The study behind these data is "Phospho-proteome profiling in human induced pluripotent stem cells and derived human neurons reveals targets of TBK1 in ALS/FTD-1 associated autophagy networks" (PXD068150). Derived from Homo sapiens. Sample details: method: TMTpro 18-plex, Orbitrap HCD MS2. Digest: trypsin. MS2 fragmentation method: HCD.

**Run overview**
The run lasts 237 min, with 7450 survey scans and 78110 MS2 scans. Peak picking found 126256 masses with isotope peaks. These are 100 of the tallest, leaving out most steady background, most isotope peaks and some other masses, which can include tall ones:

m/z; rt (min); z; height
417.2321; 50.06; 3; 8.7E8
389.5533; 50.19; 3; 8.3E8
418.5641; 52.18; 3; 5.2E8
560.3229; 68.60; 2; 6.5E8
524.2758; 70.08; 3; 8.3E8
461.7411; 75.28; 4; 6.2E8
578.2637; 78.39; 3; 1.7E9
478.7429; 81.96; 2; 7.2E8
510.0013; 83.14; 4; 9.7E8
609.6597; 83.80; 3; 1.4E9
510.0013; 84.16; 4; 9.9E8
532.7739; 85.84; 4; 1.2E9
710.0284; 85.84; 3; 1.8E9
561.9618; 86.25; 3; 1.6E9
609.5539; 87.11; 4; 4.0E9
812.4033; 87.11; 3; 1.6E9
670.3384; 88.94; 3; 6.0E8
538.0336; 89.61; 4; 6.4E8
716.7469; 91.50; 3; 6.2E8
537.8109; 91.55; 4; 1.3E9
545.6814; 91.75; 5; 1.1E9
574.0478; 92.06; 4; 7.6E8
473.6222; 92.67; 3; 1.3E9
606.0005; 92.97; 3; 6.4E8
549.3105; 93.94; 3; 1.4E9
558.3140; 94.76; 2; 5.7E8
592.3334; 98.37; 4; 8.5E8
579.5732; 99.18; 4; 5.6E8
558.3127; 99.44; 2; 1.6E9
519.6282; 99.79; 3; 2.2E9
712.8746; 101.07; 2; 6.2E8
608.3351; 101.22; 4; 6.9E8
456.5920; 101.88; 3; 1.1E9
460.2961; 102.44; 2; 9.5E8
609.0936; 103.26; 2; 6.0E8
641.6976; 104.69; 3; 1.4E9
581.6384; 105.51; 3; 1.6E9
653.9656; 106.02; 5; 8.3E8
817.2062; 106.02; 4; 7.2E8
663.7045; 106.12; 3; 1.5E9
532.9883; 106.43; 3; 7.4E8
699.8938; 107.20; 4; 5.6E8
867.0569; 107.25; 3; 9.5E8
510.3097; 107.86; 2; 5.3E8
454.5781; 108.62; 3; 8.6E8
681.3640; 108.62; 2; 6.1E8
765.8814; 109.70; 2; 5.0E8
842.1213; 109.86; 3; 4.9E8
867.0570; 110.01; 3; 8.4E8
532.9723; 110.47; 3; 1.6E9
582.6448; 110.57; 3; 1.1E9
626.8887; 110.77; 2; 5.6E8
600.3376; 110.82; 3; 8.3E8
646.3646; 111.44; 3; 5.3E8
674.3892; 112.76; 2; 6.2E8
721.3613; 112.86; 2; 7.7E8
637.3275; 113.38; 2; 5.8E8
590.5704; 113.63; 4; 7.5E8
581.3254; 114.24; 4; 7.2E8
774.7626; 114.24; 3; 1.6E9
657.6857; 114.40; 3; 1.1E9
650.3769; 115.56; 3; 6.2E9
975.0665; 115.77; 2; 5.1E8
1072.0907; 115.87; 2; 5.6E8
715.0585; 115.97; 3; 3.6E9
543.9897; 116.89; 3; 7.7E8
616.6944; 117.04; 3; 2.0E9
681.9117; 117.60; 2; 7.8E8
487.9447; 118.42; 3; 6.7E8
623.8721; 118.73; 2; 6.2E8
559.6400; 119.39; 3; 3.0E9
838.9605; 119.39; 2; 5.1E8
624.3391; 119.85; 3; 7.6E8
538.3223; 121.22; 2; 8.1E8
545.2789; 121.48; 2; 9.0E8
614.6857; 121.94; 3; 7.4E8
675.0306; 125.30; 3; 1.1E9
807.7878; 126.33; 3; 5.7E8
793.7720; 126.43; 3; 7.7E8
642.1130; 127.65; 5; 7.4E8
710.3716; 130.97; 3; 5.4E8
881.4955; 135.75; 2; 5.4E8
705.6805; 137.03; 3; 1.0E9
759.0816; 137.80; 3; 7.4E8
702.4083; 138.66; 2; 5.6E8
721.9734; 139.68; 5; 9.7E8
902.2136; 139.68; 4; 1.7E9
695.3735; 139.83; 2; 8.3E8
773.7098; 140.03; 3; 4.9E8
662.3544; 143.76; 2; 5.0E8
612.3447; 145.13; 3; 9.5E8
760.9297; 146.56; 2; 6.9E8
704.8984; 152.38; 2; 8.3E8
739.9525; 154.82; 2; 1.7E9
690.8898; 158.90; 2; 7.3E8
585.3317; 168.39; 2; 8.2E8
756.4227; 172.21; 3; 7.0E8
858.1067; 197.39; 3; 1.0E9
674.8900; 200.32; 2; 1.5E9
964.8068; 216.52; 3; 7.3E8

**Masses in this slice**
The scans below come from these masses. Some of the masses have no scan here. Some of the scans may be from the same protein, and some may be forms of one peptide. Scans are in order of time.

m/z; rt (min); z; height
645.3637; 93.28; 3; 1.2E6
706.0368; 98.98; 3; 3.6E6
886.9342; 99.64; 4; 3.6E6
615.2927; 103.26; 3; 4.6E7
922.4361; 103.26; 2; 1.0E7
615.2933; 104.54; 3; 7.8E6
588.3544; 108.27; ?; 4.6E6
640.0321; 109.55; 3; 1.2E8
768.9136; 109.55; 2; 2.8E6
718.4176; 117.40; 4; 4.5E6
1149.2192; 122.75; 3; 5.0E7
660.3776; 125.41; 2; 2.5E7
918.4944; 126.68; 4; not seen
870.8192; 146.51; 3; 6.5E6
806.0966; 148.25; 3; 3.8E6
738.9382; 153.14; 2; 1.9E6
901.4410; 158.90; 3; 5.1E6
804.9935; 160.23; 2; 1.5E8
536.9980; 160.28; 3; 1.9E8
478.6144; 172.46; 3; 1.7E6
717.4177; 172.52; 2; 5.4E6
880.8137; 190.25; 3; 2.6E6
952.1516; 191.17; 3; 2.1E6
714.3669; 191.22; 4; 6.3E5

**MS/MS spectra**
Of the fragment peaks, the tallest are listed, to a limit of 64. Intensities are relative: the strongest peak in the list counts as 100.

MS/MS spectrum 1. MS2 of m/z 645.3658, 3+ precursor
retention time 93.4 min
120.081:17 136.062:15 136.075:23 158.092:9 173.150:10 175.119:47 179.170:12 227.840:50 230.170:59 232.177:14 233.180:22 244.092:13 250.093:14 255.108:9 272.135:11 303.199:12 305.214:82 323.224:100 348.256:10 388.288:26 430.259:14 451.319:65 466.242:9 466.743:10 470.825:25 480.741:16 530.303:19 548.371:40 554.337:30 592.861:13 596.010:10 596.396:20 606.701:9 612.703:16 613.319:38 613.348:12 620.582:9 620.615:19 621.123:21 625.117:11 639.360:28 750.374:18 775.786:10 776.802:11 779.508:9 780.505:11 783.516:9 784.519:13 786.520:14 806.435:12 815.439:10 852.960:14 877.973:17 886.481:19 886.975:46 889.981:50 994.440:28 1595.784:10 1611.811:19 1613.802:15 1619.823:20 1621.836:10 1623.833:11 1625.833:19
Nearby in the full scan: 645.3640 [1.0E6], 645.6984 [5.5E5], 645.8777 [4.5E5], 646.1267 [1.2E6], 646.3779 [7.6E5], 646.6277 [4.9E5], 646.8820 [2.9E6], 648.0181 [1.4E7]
Proposed peptides: unassigned

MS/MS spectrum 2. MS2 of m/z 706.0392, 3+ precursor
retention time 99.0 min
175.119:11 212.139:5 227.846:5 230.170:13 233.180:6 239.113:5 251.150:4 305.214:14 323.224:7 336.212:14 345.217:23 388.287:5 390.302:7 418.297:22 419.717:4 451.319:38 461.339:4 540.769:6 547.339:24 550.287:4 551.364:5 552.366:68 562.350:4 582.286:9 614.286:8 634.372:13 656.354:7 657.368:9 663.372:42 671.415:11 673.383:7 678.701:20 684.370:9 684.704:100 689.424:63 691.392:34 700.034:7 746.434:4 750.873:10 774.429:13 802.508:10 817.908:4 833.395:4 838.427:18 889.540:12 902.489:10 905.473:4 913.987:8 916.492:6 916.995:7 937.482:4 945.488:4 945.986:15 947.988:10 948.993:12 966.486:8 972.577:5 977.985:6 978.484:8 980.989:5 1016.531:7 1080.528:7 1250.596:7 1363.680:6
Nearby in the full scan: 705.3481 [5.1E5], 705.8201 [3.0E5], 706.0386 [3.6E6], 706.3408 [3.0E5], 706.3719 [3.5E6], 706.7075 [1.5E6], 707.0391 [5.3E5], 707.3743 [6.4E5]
Proposed peptides:
1. [+304.2071]-LESGM[+15.9949]QNM[+15.9949]SIHTK[+304.2071], 99%
From: Keratin, type II cytoskeletal 8 (KRT8, P05787) (or a close relative)
Labelled peaks: 239.11 internal-HT; 251.15 internal-IH; 305.21 cleaved tag; 336.21 y3-H2O++; 345.22 y3++; 390.30 a1; 418.30 b1; 451.32 y1; 547.34 b2; 552.37 y2; 634.37 b3; 671.42 y3-H2O; 673.38 b4-H2O; 684.70 precursor-CH4SO+++; 689.42 y3; 691.39 b4; 700.03 precursor-H2O+++; 774.43 b5-CH4SO; 802.51 y4; 833.40 b12++; 838.43 b5; 889.54 y5; 902.49 b6-CH4SO; 966.49 b6; 972.58 y6-CH4SO; 1016.53 b7-CH4SO; 1080.53 b7; 1250.60 b9-CH4SO; 1363.68 b10-CH4SO

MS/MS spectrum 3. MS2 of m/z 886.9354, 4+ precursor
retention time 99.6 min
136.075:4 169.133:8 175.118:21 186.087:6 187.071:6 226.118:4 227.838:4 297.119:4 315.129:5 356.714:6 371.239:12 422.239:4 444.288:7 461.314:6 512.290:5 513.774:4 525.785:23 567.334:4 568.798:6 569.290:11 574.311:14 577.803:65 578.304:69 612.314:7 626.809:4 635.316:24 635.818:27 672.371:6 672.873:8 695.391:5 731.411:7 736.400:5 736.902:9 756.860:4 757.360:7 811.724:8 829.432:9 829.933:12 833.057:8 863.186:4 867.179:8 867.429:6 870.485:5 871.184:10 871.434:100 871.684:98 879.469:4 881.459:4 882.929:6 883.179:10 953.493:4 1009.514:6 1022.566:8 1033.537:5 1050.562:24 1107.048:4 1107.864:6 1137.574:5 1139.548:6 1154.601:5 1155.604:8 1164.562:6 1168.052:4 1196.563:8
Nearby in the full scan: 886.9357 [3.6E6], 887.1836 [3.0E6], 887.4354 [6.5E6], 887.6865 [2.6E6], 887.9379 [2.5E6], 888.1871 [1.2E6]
Proposed peptides:
1. [+304.2071]-RPQYSNPPVQGEVM[+15.9949]EGADN[+0.9840]QGAGEQGRPVR, 90%
From: Y-box-binding protein 1 (YBX1, P67809)
Labelled peaks: 136.08 immonium Y; 175.12 y1; 186.09 internal-GAG; 297.12 internal-QGE-H2O; 315.13 internal-QGE; 356.71 y6++; 371.24 y3; 422.24 internal-PPVQ; 461.31 b1; 513.77 y10++; 525.79 b6++; 567.33 y5-NH3; 568.80 y11-H2O++; 569.29 y11-NH3++; 574.31 b7++; 577.80 y11++; 578.30 y11++ iso1; 626.81 y12-NH3++; 635.32 y12++; 635.82 y12++ iso1; 672.37 b9++; 672.87 b9++ iso1; 695.39 y6-NH3; 736.40 b10++; 756.86 y15++; 757.36 y15++ iso1; 829.43 b12++; 829.93 b12++ iso1; 881.46 y8-NH3; 1009.51 y10-NH3; 1022.57 a6; 1033.54 b6-NH3; 1050.56 b6; 1137.57 y11-NH3; 1154.60 y11

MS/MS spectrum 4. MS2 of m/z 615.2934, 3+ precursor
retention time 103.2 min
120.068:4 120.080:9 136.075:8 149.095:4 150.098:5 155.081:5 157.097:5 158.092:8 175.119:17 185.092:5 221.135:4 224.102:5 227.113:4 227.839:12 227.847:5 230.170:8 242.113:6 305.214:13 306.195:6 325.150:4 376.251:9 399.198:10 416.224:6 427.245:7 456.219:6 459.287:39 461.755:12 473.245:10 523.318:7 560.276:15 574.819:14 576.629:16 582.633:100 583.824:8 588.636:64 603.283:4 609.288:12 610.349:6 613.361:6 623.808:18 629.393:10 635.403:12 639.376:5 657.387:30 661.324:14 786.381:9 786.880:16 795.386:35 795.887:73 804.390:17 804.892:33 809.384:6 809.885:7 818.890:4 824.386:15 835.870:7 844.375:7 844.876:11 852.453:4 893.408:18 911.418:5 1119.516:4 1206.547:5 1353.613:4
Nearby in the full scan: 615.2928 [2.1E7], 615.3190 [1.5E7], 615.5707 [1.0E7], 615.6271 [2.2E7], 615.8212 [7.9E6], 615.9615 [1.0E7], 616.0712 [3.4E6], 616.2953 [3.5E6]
Proposed peptides:
1. [+304.2071]-AFSSRS[+79.9663]YTSGPGSR, 95%
2. [+304.2071]-AFSS[+79.9663]RSYTSGPGSR, 5%
From: Keratin, type II cytoskeletal 8 (KRT8, P05787) (or a close relative)
Labelled peaks under the best match: 120.08 immonium F; 136.08 immonium Y; 158.09 y1-NH3; 175.12 y1; 224.10 internal-SGP-H2O; 242.11 internal-SGP; 305.21 cleaved tag; 376.25 b1; 399.20 y4-NH3; 416.22 y4; 427.25 b5++; 456.22 y5-NH3; 461.76 b6-H3PO4++; 473.25 y5; 523.32 b2; 560.28 y6; 582.63 precursor-H3PO4+++; 609.29 precursor-H2O+++; 610.35 b3; 661.32 y7; 824.39 y8; 893.41 y9-H3PO4; 1353.61 b9-H2O

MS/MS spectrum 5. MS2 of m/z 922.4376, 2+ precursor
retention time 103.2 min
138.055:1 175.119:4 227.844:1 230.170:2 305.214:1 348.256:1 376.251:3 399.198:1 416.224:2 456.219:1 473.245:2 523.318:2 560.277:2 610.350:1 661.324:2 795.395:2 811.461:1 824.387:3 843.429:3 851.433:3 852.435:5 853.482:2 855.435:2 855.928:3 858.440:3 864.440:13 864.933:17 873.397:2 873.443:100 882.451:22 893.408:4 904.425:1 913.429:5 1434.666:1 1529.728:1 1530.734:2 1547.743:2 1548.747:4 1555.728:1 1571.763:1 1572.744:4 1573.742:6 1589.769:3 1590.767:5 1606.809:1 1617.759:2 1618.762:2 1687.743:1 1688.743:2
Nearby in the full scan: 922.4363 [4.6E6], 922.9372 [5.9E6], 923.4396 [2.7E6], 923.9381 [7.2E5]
The same neutral mass as scan 4, at another charge and at about the same time. The peaks in common include that scan's b2, b3, y1, y4, y5, y6, y7 and y8.
Proposed peptides:
1. [+304.2071]-AFSSRS[+79.9663]YTSGPGSR, 99%
From: Keratin, type II cytoskeletal 8 (KRT8, P05787) (or a close relative)
Labelled peaks: 175.12 y1; 305.21 cleaved tag; 348.26 a1; 376.25 b1; 399.20 y4-NH3; 416.22 y4; 456.22 y5-NH3; 473.25 y5; 523.32 b2; 560.28 y6; 610.35 b3; 661.32 y7; 824.39 y8; 853.48 b5; 873.44 precursor-H3PO4++; 893.41 y9-H3PO4; 913.43 precursor-H2O++; 1571.76 b13-H3PO4

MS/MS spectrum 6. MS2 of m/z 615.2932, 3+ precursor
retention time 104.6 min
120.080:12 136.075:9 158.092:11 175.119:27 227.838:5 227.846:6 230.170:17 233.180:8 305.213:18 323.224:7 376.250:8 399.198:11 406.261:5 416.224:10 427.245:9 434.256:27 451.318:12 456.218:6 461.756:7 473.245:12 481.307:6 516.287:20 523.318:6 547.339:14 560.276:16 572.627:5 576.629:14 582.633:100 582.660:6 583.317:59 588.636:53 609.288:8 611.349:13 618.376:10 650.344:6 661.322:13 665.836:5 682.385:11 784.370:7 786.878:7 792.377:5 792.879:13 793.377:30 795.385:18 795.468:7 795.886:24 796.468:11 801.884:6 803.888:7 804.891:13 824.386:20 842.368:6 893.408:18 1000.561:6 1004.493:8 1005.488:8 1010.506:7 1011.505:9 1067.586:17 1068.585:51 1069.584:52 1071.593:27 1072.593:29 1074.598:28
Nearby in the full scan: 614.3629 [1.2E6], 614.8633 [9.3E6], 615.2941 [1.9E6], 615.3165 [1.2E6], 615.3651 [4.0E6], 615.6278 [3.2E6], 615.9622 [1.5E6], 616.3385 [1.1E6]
Same precursor as scan 4. Recurring here: that scan's b2, b5++, y1, y4, y5, y6, y7 and y8.
Proposed peptides:
1. [+304.2071]-AFSSRS[+79.9663]YTSGPGSR, 98%
From: Keratin, type II cytoskeletal 8 (KRT8, P05787) (or a close relative)
Labelled peaks: 120.08 immonium F; 136.08 immonium Y; 158.09 y1-NH3; 175.12 y1; 305.21 cleaved tag; 376.25 b1; 399.20 y4-NH3; 416.22 y4; 427.25 b5++; 456.22 y5-NH3; 461.76 b6-H3PO4++; 473.25 y5; 523.32 b2; 560.28 y6; 582.63 precursor-H3PO4+++; 609.29 precursor-H2O+++; 661.32 y7; 665.84 b10-H3PO4++; 824.39 y8; 893.41 y9-H3PO4

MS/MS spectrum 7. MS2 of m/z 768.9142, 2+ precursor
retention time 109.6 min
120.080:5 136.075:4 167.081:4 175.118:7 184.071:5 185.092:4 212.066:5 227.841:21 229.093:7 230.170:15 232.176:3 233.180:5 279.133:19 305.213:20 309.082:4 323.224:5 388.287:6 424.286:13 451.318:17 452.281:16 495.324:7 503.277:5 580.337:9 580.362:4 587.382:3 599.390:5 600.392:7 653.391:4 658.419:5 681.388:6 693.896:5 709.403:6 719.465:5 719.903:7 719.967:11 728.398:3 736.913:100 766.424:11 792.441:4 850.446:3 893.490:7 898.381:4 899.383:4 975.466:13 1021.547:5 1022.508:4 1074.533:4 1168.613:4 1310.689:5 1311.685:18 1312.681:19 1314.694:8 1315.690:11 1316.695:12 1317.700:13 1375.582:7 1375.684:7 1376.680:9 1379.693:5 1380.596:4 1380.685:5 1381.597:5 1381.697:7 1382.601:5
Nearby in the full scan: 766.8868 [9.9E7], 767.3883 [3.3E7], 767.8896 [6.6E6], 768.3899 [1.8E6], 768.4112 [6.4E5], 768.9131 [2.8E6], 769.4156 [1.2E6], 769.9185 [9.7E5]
Proposed peptides:
1. [+304.2071]-FQTM[+15.9949]EEK[+304.2071], 90%
From: Large ribosomal subunit protein uL3 (RPL3, P39023)
Labelled peaks: 120.08 immonium F; 305.21 cleaved tag; 424.29 a1; 451.32 y1; 452.28 b1; 580.34 b2; 580.36 y2; 653.39 a3; 681.39 b3; 709.40 y3; 736.91 precursor-CH4SO++; 792.44 y4-CH4SO; 893.49 y5-CH4SO; 1021.55 y6-CH4SO; 1022.51 b6-CH4SO

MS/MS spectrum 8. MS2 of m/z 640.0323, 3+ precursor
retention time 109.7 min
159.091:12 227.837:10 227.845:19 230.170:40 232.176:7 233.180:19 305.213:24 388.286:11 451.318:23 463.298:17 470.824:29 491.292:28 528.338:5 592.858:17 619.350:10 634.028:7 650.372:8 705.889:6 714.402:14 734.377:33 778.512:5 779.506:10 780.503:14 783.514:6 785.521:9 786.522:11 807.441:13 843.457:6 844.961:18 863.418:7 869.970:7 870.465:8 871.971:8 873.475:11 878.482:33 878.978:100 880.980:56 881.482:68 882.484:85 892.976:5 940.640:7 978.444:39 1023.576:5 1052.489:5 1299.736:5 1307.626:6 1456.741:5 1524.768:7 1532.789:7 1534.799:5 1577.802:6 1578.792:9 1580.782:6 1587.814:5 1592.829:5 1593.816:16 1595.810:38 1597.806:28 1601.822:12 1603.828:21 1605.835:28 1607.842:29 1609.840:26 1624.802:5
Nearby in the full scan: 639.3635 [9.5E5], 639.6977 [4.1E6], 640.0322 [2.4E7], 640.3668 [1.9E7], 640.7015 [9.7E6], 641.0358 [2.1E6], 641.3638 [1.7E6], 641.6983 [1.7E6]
Proposed peptides:
1. [+304.2071]-WQDEDGK[+304.2071]K[+304.2071], 99%
From: Large ribosomal subunit protein uL3 (RPL3, P39023)
Labelled peaks: 159.09 immonium W; 305.21 cleaved tag; 451.32 y1; 463.30 a1; 470.82 y3++; 491.29 b1; 528.34 y4++; 592.86 y5++; 619.35 b2; 634.03 precursor-H2O+++; 650.37 y6++; 705.89 y7-NH3++; 714.40 y7++; 734.38 b3; 863.42 b4; 940.64 y3; 978.44 b5; 1299.74 y6

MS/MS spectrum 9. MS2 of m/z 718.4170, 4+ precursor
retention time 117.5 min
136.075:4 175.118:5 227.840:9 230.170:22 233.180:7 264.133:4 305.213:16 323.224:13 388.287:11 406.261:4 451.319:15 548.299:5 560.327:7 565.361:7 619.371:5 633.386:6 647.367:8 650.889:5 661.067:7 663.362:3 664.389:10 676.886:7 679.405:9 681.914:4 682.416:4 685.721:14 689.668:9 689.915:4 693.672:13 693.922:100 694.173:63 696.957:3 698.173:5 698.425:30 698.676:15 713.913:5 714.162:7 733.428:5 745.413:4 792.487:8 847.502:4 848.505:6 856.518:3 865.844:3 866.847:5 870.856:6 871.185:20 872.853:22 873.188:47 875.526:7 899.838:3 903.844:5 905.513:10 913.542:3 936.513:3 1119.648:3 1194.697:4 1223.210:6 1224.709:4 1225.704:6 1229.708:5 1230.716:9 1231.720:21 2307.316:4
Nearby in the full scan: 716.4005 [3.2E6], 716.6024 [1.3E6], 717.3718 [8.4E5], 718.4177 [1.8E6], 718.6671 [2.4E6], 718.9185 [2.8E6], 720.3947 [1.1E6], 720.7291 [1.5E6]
Proposed peptides:
1. [+304.2071]-TQEK[+304.2071]EQIK[+304.2071]T[+79.9663]LNNK[+304.2071], 99%
From: Keratin, type II cytoskeletal 8 (KRT8, P05787) (or a close relative)
Labelled peaks: 305.21 cleaved tag; 406.26 b1; 451.32 y1; 565.36 y2; 633.39 b8+++; 663.36 b3; 676.89 b6++; 679.41 y3; 693.92 precursor-H3PO4++++; 694.17 precursor-H3PO4++++ iso1; 713.91 precursor-H2O++++; 714.16 precursor-NH3++++; 733.43 b7++; 792.49 y4; 875.53 y5-H3PO4; 1224.71 b5

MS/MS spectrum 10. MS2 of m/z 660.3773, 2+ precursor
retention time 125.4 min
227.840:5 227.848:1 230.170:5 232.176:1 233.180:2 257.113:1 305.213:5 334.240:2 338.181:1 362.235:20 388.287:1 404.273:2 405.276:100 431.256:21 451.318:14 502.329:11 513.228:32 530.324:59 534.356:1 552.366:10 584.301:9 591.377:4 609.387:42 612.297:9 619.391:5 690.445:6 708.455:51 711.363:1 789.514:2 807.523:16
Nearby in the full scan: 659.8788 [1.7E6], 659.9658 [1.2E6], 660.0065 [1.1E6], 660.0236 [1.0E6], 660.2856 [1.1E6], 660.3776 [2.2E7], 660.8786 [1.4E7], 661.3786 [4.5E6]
Proposed peptides:
1. [+304.2071]-GC[+47.9847]VVGTK[+304.2071], 90%
From: Large ribosomal subunit protein uL3 (RPL3, P39023)
Labelled peaks: 305.21 cleaved tag; 334.24 a1; 362.24 b1; 451.32 y1; 513.23 b2; 534.36 y2-H2O; 552.37 y2; 584.30 a3; 591.38 y3-H2O; 609.39 y3; 612.30 b3; 690.45 y4-H2O; 708.46 y4; 711.36 b4; 789.51 y5-H2O; 807.52 y5

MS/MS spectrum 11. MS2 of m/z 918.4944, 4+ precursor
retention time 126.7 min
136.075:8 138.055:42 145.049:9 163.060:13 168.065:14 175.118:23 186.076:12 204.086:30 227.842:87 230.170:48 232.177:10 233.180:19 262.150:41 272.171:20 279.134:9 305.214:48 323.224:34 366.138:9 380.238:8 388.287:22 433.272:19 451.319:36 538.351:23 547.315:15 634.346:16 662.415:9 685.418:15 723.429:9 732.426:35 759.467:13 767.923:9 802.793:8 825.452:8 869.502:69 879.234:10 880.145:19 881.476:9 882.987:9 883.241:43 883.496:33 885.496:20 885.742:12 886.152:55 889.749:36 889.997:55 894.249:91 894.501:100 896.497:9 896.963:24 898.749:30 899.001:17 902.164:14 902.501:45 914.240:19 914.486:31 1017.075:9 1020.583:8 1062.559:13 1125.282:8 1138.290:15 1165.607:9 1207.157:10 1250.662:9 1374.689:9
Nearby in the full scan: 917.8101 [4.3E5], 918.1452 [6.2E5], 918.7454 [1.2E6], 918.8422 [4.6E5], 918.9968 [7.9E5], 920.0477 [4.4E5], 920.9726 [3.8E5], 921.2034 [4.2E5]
Proposed peptides:
1. [+304.2071]-QNSPAGNK[+304.2071]ENIK[+304.2071]PNETS[+79.9663]PSFSK[+304.2071], 75%
2. [+304.2071]-QNSPAGNK[+304.2071]ENIK[+304.2071]PNET[+79.9663]SPSFSK[+304.2071], 10%
From: Ataxin-2 (ATXN2, Q99700)
Labelled peaks under the best match: 305.21 cleaved tag; 433.27 b1; 451.32 y1; 538.35 y2; 547.32 b2; 634.35 b3; 685.42 y3; 767.92 b9++; 869.50 y5; 914.24 precursor-NH3++++; 914.49 precursor-NH3++++ iso1

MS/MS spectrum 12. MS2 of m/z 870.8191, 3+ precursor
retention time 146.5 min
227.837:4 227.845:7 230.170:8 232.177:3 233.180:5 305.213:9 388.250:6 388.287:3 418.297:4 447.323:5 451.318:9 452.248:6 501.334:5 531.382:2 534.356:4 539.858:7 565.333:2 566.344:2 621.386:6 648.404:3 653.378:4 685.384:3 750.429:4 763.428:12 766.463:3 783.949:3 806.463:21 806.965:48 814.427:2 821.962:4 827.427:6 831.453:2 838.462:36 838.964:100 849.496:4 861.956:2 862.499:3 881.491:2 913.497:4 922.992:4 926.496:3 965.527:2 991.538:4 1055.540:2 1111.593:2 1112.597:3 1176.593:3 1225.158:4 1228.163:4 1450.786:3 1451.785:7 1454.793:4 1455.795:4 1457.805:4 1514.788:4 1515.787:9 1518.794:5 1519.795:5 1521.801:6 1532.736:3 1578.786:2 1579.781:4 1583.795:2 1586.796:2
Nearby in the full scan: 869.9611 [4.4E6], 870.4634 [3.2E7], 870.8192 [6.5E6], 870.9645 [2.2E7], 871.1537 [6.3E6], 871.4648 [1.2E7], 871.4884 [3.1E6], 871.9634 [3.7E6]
Proposed peptides:
1. [+304.2071]-LIK[+304.2071]N[+0.9840]NASTDYDLSDK[+304.2071], 90%
From: Large ribosomal subunit protein uL3 (RPL3, P39023)
Labelled peaks: 305.21 cleaved tag; 418.30 b1; 451.32 y1; 531.38 b2; 539.86 b4++; 566.34 y2; 653.38 y3; 766.46 y4; 783.95 b9++; 881.49 y5; 922.99 b11++; 1532.74 y11

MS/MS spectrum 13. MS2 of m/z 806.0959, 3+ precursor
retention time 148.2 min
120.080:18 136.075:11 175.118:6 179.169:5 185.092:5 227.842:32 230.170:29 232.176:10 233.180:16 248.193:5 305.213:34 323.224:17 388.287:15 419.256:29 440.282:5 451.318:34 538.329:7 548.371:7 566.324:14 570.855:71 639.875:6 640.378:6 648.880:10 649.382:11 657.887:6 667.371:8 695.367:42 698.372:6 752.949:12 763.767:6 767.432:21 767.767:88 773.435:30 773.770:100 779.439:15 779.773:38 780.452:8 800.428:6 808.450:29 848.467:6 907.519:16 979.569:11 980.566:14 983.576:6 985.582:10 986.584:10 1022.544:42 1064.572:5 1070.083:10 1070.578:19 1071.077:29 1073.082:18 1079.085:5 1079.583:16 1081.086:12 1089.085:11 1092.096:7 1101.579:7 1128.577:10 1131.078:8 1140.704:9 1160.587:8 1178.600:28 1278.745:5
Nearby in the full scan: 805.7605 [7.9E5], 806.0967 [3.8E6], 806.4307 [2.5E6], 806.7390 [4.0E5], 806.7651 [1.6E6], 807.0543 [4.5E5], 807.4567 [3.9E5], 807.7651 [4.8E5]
Proposed peptides:
1. [+304.2071]-NFELVDSS[+79.9663]PC[+57.0215]K[+304.2071]K[+304.2071], 90%
2. [+304.2071]-NFELVDS[+79.9663]SPC[+57.0215]K[+304.2071]K[+304.2071], 10%
From: Serine/threonine-protein kinase greatwall (MASTL, Q96GX5)
Labelled peaks under the best match: 120.08 immonium F; 305.21 cleaved tag; 419.26 b1; 451.32 y1; 538.33 a2; 566.32 b2; 570.86 y4++; 648.88 y6-H3PO4++; 649.38 y6-H3PO4++ iso1; 667.37 a3; 695.37 b3; 773.44 precursor-H3PO4+++; 780.45 a4; 808.45 b4; 907.52 b5; 1022.54 b6; 1140.70 y4; 1178.60 b8-H3PO4

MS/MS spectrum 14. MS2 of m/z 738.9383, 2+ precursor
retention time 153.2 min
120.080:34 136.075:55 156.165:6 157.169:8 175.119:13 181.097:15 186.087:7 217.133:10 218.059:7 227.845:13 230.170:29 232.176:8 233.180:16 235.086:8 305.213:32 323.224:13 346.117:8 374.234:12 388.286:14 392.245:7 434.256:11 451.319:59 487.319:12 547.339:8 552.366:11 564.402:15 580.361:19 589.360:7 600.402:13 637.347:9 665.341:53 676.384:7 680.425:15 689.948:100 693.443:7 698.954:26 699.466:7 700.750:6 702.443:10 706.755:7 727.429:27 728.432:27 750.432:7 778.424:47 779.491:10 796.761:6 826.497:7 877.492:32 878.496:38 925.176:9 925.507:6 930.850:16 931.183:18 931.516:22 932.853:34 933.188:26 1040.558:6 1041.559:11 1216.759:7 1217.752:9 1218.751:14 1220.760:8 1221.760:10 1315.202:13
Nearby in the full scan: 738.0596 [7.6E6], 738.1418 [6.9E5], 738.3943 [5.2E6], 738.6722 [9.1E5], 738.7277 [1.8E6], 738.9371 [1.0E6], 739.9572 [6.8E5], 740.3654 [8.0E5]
Proposed peptides:
1. [+304.2071]-S[+79.9663]LLVQTK[+304.2071], 99%
From: Large ribosomal subunit protein uL3 (RPL3, P39023)
Labelled peaks: 305.21 cleaved tag; 451.32 y1; 487.32 b2-H3PO4; 552.37 y2; 600.40 b3-H3PO4; 680.43 y3; 689.95 precursor-H3PO4++; 699.47 b4-H3PO4; 779.49 y4; 925.51 b5
Probably co-isolated: [+304.2071]-SSGEIVYC[+57.0215]GQVFEK[+304.2071], charge 3, m/z 737.73; its peaks: 580.36 y2; 665.34 b4; 727.43 y3; 778.42 b5; 826.50 y4; 877.49 b6; 1040.56 b7

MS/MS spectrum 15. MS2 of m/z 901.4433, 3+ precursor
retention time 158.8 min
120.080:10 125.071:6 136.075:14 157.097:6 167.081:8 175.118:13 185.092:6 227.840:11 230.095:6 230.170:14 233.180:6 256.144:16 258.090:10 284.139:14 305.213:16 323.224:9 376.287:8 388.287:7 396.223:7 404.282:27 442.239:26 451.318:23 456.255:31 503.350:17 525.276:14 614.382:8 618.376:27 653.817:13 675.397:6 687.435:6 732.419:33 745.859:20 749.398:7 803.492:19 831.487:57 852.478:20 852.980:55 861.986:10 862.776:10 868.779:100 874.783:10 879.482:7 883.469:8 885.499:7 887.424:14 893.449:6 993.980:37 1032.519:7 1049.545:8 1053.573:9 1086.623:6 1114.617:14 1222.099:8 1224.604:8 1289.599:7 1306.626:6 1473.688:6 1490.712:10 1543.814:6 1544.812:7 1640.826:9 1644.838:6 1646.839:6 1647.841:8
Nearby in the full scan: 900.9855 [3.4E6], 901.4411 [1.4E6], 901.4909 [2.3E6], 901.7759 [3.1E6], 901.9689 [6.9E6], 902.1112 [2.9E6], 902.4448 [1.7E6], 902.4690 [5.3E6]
Proposed peptides:
1. [+304.2071]-VVN[+0.9840]GGVPWPS[+79.9663]PC[+57.0215]PSPSSRPPSR, 90%
From: Ataxin-2 (ATXN2, Q99700)
Labelled peaks: 157.10 internal-GV; 167.08 internal-PS-H2O; 175.12 y1; 185.09 internal-PS; 230.10 internal-PC[+57.0215]-CO; 256.14 internal-PW-CO; 258.09 internal-PC[+57.0215]; 284.14 internal-PW; 305.21 cleaved tag; 376.29 a1; 404.28 b1; 442.24 y8++; 456.26 y4; 503.35 b2; 525.28 y10-H2O++; 618.38 b3; 653.82 y12-H2O++; 675.40 b4; 732.42 b5; 745.86 y14-H3PO4++; 803.49 a6; 831.49 b6; 868.78 precursor-H3PO4+++; 883.47 y8; 887.42 y16-H3PO4++; 993.98 y19-H3PO4++; 1049.55 y10-H2O; 1086.62 a8; 1114.62 b8; 1306.63 y12-H2O; 1490.71 y14-H3PO4

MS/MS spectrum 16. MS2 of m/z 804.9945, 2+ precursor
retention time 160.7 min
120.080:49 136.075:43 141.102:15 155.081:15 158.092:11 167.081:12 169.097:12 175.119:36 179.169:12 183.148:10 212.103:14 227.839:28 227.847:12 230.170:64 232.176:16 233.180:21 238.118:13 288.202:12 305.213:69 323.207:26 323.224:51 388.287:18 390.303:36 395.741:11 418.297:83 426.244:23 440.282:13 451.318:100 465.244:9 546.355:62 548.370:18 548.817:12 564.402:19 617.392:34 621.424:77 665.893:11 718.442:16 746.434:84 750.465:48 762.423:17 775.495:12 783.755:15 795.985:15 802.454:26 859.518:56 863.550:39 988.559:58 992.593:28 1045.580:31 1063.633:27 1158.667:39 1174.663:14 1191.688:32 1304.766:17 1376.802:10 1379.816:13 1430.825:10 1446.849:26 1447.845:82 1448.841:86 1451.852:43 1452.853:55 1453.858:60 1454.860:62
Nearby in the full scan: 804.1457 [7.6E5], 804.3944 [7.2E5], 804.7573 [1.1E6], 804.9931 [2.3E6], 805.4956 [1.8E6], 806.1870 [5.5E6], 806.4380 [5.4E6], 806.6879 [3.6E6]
Proposed peptides:
1. [+304.2071]-LQAEIEGLK[+304.2071], 99%
From: Keratin, type II cytoskeletal 8 (KRT8, P05787) (or a close relative)
Labelled peaks: 305.21 cleaved tag; 390.30 a1; 418.30 b1; 451.32 y1; 546.36 b2; 564.40 y2; 617.39 b3; 621.42 y3; 718.44 a4; 746.43 b4; 750.47 y4; 795.99 precursor-H2O++; 859.52 b5; 863.55 y5; 988.56 b6; 992.59 y6; 1045.58 b7; 1063.63 y7; 1158.67 b8; 1174.66 y8-NH3; 1191.69 y8

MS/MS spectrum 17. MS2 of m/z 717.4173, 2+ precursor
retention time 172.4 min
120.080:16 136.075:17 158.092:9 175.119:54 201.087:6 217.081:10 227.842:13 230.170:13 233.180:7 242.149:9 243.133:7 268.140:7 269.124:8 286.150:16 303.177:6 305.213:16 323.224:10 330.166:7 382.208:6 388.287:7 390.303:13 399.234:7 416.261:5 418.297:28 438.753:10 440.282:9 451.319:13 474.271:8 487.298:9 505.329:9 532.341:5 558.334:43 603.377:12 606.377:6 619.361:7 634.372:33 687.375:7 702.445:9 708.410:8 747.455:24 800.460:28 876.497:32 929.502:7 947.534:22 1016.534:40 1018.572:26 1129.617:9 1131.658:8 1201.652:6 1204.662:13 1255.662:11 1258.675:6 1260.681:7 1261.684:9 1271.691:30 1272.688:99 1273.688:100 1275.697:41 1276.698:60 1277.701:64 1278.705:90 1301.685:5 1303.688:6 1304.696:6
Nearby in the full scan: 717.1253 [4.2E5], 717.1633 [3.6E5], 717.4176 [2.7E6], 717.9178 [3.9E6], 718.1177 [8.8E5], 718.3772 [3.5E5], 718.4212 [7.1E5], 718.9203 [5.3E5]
Proposed peptides:
1. [+304.2071]-LSELEAALQR, 99%
From: Keratin, type II cytoskeletal 8 (KRT8, P05787) (or a close relative)
Labelled peaks: 158.09 y1-NH3; 175.12 y1; 286.15 y2-NH3; 303.18 y2; 305.21 cleaved tag; 330.17 internal-SEL; 390.30 a1; 399.23 y3-NH3; 416.26 y3; 418.30 b1; 487.30 y4; 505.33 b2; 558.33 y5; 606.38 a3; 634.37 b3; 687.38 y6; 708.41 precursor-H2O++; 747.46 b4; 800.46 y7; 876.50 b5; 929.50 y8; 947.53 b6; 1016.53 y9; 1018.57 b7; 1131.66 b8

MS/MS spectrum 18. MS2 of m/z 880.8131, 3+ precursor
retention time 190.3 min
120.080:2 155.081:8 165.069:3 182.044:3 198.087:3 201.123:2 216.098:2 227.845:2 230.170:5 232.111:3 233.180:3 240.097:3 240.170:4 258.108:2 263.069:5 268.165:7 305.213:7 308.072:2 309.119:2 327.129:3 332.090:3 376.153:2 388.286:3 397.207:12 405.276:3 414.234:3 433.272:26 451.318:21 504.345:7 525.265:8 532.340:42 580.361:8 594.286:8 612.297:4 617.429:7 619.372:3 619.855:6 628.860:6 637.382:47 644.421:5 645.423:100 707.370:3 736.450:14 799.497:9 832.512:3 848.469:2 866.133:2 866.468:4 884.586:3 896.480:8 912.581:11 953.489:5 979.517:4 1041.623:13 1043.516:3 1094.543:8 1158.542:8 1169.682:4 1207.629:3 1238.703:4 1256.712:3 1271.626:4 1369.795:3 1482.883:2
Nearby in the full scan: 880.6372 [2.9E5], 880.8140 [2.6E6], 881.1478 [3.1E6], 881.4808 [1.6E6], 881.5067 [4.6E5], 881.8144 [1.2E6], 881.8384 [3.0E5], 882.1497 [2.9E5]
Proposed peptides:
1. [+304.2071]-QVIPGLEQSLLDM[+15.9949]C[+57.0215]VGEK[+304.2071], 99%
From: Peptidyl-prolyl cis-trans isomerase FKBP11 (FKBP11, Q9NYL4)
Labelled peaks: 155.08 internal-PG; 198.09 internal-QS-H2O; 201.12 internal-SL; 216.10 internal-QS; 240.10 internal-EQ-H2O; 258.11 internal-EQ; 263.07 internal-DM[+15.9949]; 268.17 internal-IPG; 305.21 cleaved tag; 308.07 internal-M[+15.9949]C[+57.0215]; 376.15 internal-LDM[+15.9949]; 397.21 internal-PGLE; 405.28 a1; 433.27 b1; 451.32 y1; 504.35 a2; 525.27 internal-PGLEQ; 532.34 b2; 580.36 y2; 612.30 internal-PGLEQS; 617.43 a3; 619.37 y3-H2O; 637.38 y3; 645.42 b3; 736.45 y4; 799.50 b5; 884.59 a6; 896.48 y5; 912.58 b6; 979.52 y6-CH4SO; 1041.62 b7; 1043.52 y6; 1094.54 y7-CH4SO; 1158.54 y7; 1169.68 b8; 1207.63 y8-CH4SO; 1238.70 b9-H2O; 1256.71 b9; 1271.63 y8; 1369.80 b10; 1482.88 b11

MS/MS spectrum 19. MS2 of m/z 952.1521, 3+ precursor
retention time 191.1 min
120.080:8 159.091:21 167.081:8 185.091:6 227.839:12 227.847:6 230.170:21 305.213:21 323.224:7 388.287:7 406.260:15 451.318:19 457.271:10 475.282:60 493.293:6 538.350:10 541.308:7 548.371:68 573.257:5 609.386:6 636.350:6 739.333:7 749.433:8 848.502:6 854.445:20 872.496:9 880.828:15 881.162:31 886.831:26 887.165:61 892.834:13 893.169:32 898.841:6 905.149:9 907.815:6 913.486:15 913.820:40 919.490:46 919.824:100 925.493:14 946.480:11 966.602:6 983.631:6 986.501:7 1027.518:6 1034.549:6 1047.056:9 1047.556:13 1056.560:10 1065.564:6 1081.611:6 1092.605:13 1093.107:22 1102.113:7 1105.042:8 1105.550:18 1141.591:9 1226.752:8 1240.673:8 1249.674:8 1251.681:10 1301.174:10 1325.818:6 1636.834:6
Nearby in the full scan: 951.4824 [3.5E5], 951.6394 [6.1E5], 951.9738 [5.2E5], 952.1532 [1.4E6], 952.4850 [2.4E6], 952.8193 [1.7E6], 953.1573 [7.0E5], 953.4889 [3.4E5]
Proposed peptides:
1. [+304.2071]-TS[+79.9663]PSGGTWSSVVSGVPRLS[+79.9663]PK[+304.2071], 90%
From: Ataxin-2 (ATXN2, Q99700)
Labelled peaks: 159.09 immonium W; 305.21 cleaved tag; 406.26 b1; 451.32 y1; 475.28 b2-H3PO4; 541.31 y6++; 548.37 y2; 573.26 b2; 739.33 b4-H2O; 919.49 precursor-H3PO4+++; 919.82 precursor-H3PO4+++ iso1; 946.48 precursor-NH3+++; 983.63 y6-H3PO4; 1081.61 y6; 1092.61 y19-H3PO4++; 1093.11 y19-H3PO4++ iso1; 1105.04 b19-H3PO4++; 1105.55 b19-H3PO4++ iso1; 1141.59 y19++; 1226.75 y9-H3PO4; 1325.82 y10-H3PO4

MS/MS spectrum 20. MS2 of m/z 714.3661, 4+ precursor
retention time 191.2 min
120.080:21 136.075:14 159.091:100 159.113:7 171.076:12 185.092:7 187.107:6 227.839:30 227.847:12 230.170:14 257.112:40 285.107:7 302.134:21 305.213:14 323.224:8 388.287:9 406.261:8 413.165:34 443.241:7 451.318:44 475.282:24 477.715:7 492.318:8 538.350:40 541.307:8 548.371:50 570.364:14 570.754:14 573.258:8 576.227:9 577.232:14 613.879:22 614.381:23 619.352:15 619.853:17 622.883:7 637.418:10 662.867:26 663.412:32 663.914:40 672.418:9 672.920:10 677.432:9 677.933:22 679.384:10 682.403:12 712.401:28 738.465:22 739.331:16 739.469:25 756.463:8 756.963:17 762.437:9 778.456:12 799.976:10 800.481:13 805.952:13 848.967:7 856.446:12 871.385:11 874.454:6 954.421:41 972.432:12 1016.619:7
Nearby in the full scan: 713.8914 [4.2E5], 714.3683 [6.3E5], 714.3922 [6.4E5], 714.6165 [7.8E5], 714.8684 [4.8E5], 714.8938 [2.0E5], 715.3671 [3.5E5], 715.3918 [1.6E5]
The same neutral mass as scan 19, at another charge and at about the same time. The peaks in common include that scan's b1, b2, y1, y2 and y6++.
Proposed peptides:
1. [+304.2071]-TS[+79.9663]PSGGTWSSVVSGVPRLS[+79.9663]PK[+304.2071], 98%
From: Ataxin-2 (ATXN2, Q99700)
Labelled peaks: 159.09 immonium W; 159.11 internal-SV-CO; 185.09 internal-PS; 187.11 internal-SV; 305.21 cleaved tag; 406.26 b1; 451.32 y1; 475.28 b2-H3PO4; 492.32 y6-H3PO4++; 541.31 y6++; 548.37 y2; 570.36 y8-H3PO4++; 573.26 b2; 613.88 y9-H3PO4++; 614.38 y9-H3PO4++ iso1; 619.35 y8++; 619.85 y8++ iso1; 662.87 y9++; 663.41 y10-H3PO4++; 663.91 y10-H3PO4++ iso1; 712.40 y10++; 739.33 b4-H2O; 756.46 y12-H3PO4++; 799.98 y13-H3PO4++; 800.48 y13-H3PO4++ iso1; 848.97 y13++; 871.39 b6; 874.45 b7-H3PO4; 954.42 b7-H2O; 972.43 b7

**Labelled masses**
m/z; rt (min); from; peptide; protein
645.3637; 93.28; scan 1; no label; -
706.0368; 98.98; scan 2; [+304.2071]-LESGM[+15.9949]QNM[+15.9949]SIHTK[+304.2071]; KRT8 (or a close relative)
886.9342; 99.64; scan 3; [+304.2071]-RPQYSNPPVQGEVM[+15.9949]EGADN[+0.9840]QGAGEQGRPVR; YBX1
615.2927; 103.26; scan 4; [+304.2071]-AFSSRS[+79.9663]YTSGPGSR (site uncertain); KRT8 (or a close relative)
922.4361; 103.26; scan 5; [+304.2071]-AFSSRS[+79.9663]YTSGPGSR; KRT8 (or a close relative)
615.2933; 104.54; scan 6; [+304.2071]-AFSSRS[+79.9663]YTSGPGSR; KRT8 (or a close relative)
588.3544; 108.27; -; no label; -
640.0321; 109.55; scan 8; [+304.2071]-WQDEDGK[+304.2071]K[+304.2071]; RPL3
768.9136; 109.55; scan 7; [+304.2071]-FQTM[+15.9949]EEK[+304.2071]; RPL3
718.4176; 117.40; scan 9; [+304.2071]-TQEK[+304.2071]EQIK[+304.2071]T[+79.9663]LNNK[+304.2071]; KRT8 (or a close relative)
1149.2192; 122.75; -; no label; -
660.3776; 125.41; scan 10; [+304.2071]-GC[+47.9847]VVGTK[+304.2071]; RPL3
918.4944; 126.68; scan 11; [+304.2071]-QNSPAGNK[+304.2071]ENIK[+304.2071]PNETS[+79.9663]PSFSK[+304.2071] (site uncertain); ATXN2
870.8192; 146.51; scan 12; [+304.2071]-LIK[+304.2071]N[+0.9840]NASTDYDLSDK[+304.2071]; RPL3
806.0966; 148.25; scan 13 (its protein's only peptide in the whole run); [+304.2071]-NFELVDSS[+79.9663]PC[+57.0215]K[+304.2071]K[+304.2071] (site uncertain); MASTL (rests on one peptide)
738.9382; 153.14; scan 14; [+304.2071]-S[+79.9663]LLVQTK[+304.2071]; RPL3
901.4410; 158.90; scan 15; [+304.2071]-VVN[+0.9840]GGVPWPS[+79.9663]PC[+57.0215]PSPSSRPPSR; ATXN2
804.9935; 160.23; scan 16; [+304.2071]-LQAEIEGLK[+304.2071]; KRT8 (or a close relative)
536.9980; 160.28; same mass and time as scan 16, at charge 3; [+304.2071]-LQAEIEGLK[+304.2071]; KRT8 (or a close relative)
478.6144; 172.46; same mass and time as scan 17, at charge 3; [+304.2071]-LSELEAALQR; KRT8 (or a close relative)
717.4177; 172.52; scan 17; [+304.2071]-LSELEAALQR; KRT8 (or a close relative)
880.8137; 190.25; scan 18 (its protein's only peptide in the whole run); [+304.2071]-QVIPGLEQSLLDM[+15.9949]C[+57.0215]VGEK[+304.2071]; FKBP11 (rests on one peptide)
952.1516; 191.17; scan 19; [+304.2071]-TS[+79.9663]PSGGTWSSVVSGVPRLS[+79.9663]PK[+304.2071]; ATXN2
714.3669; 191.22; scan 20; [+304.2071]-TS[+79.9663]PSGGTWSSVVSGVPRLS[+79.9663]PK[+304.2071]; ATXN2

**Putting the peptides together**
- Scans 2, 4, 5, 6, 9, 16 and 17: 5 peptides of Keratin, type II cytoskeletal 8 (KRT8, P05787). These scans cover residues 19-32, 89-101, 317-325, 353-362 and 402-414 of its 483 residues.
- Scans 7, 8, 10, 12 and 14: 5 peptides of Large ribosomal subunit protein uL3 (RPL3, P39023). These scans cover residues 137-144, 298-312, 335-341, 350-356 and 379-385 of its 403 residues.
- Scans 11, 15, 19 and 20: 3 peptides of Ataxin-2 (ATXN2, Q99700). These scans cover residues 545-566, 666-686 and 756-777 of its 1313 residues.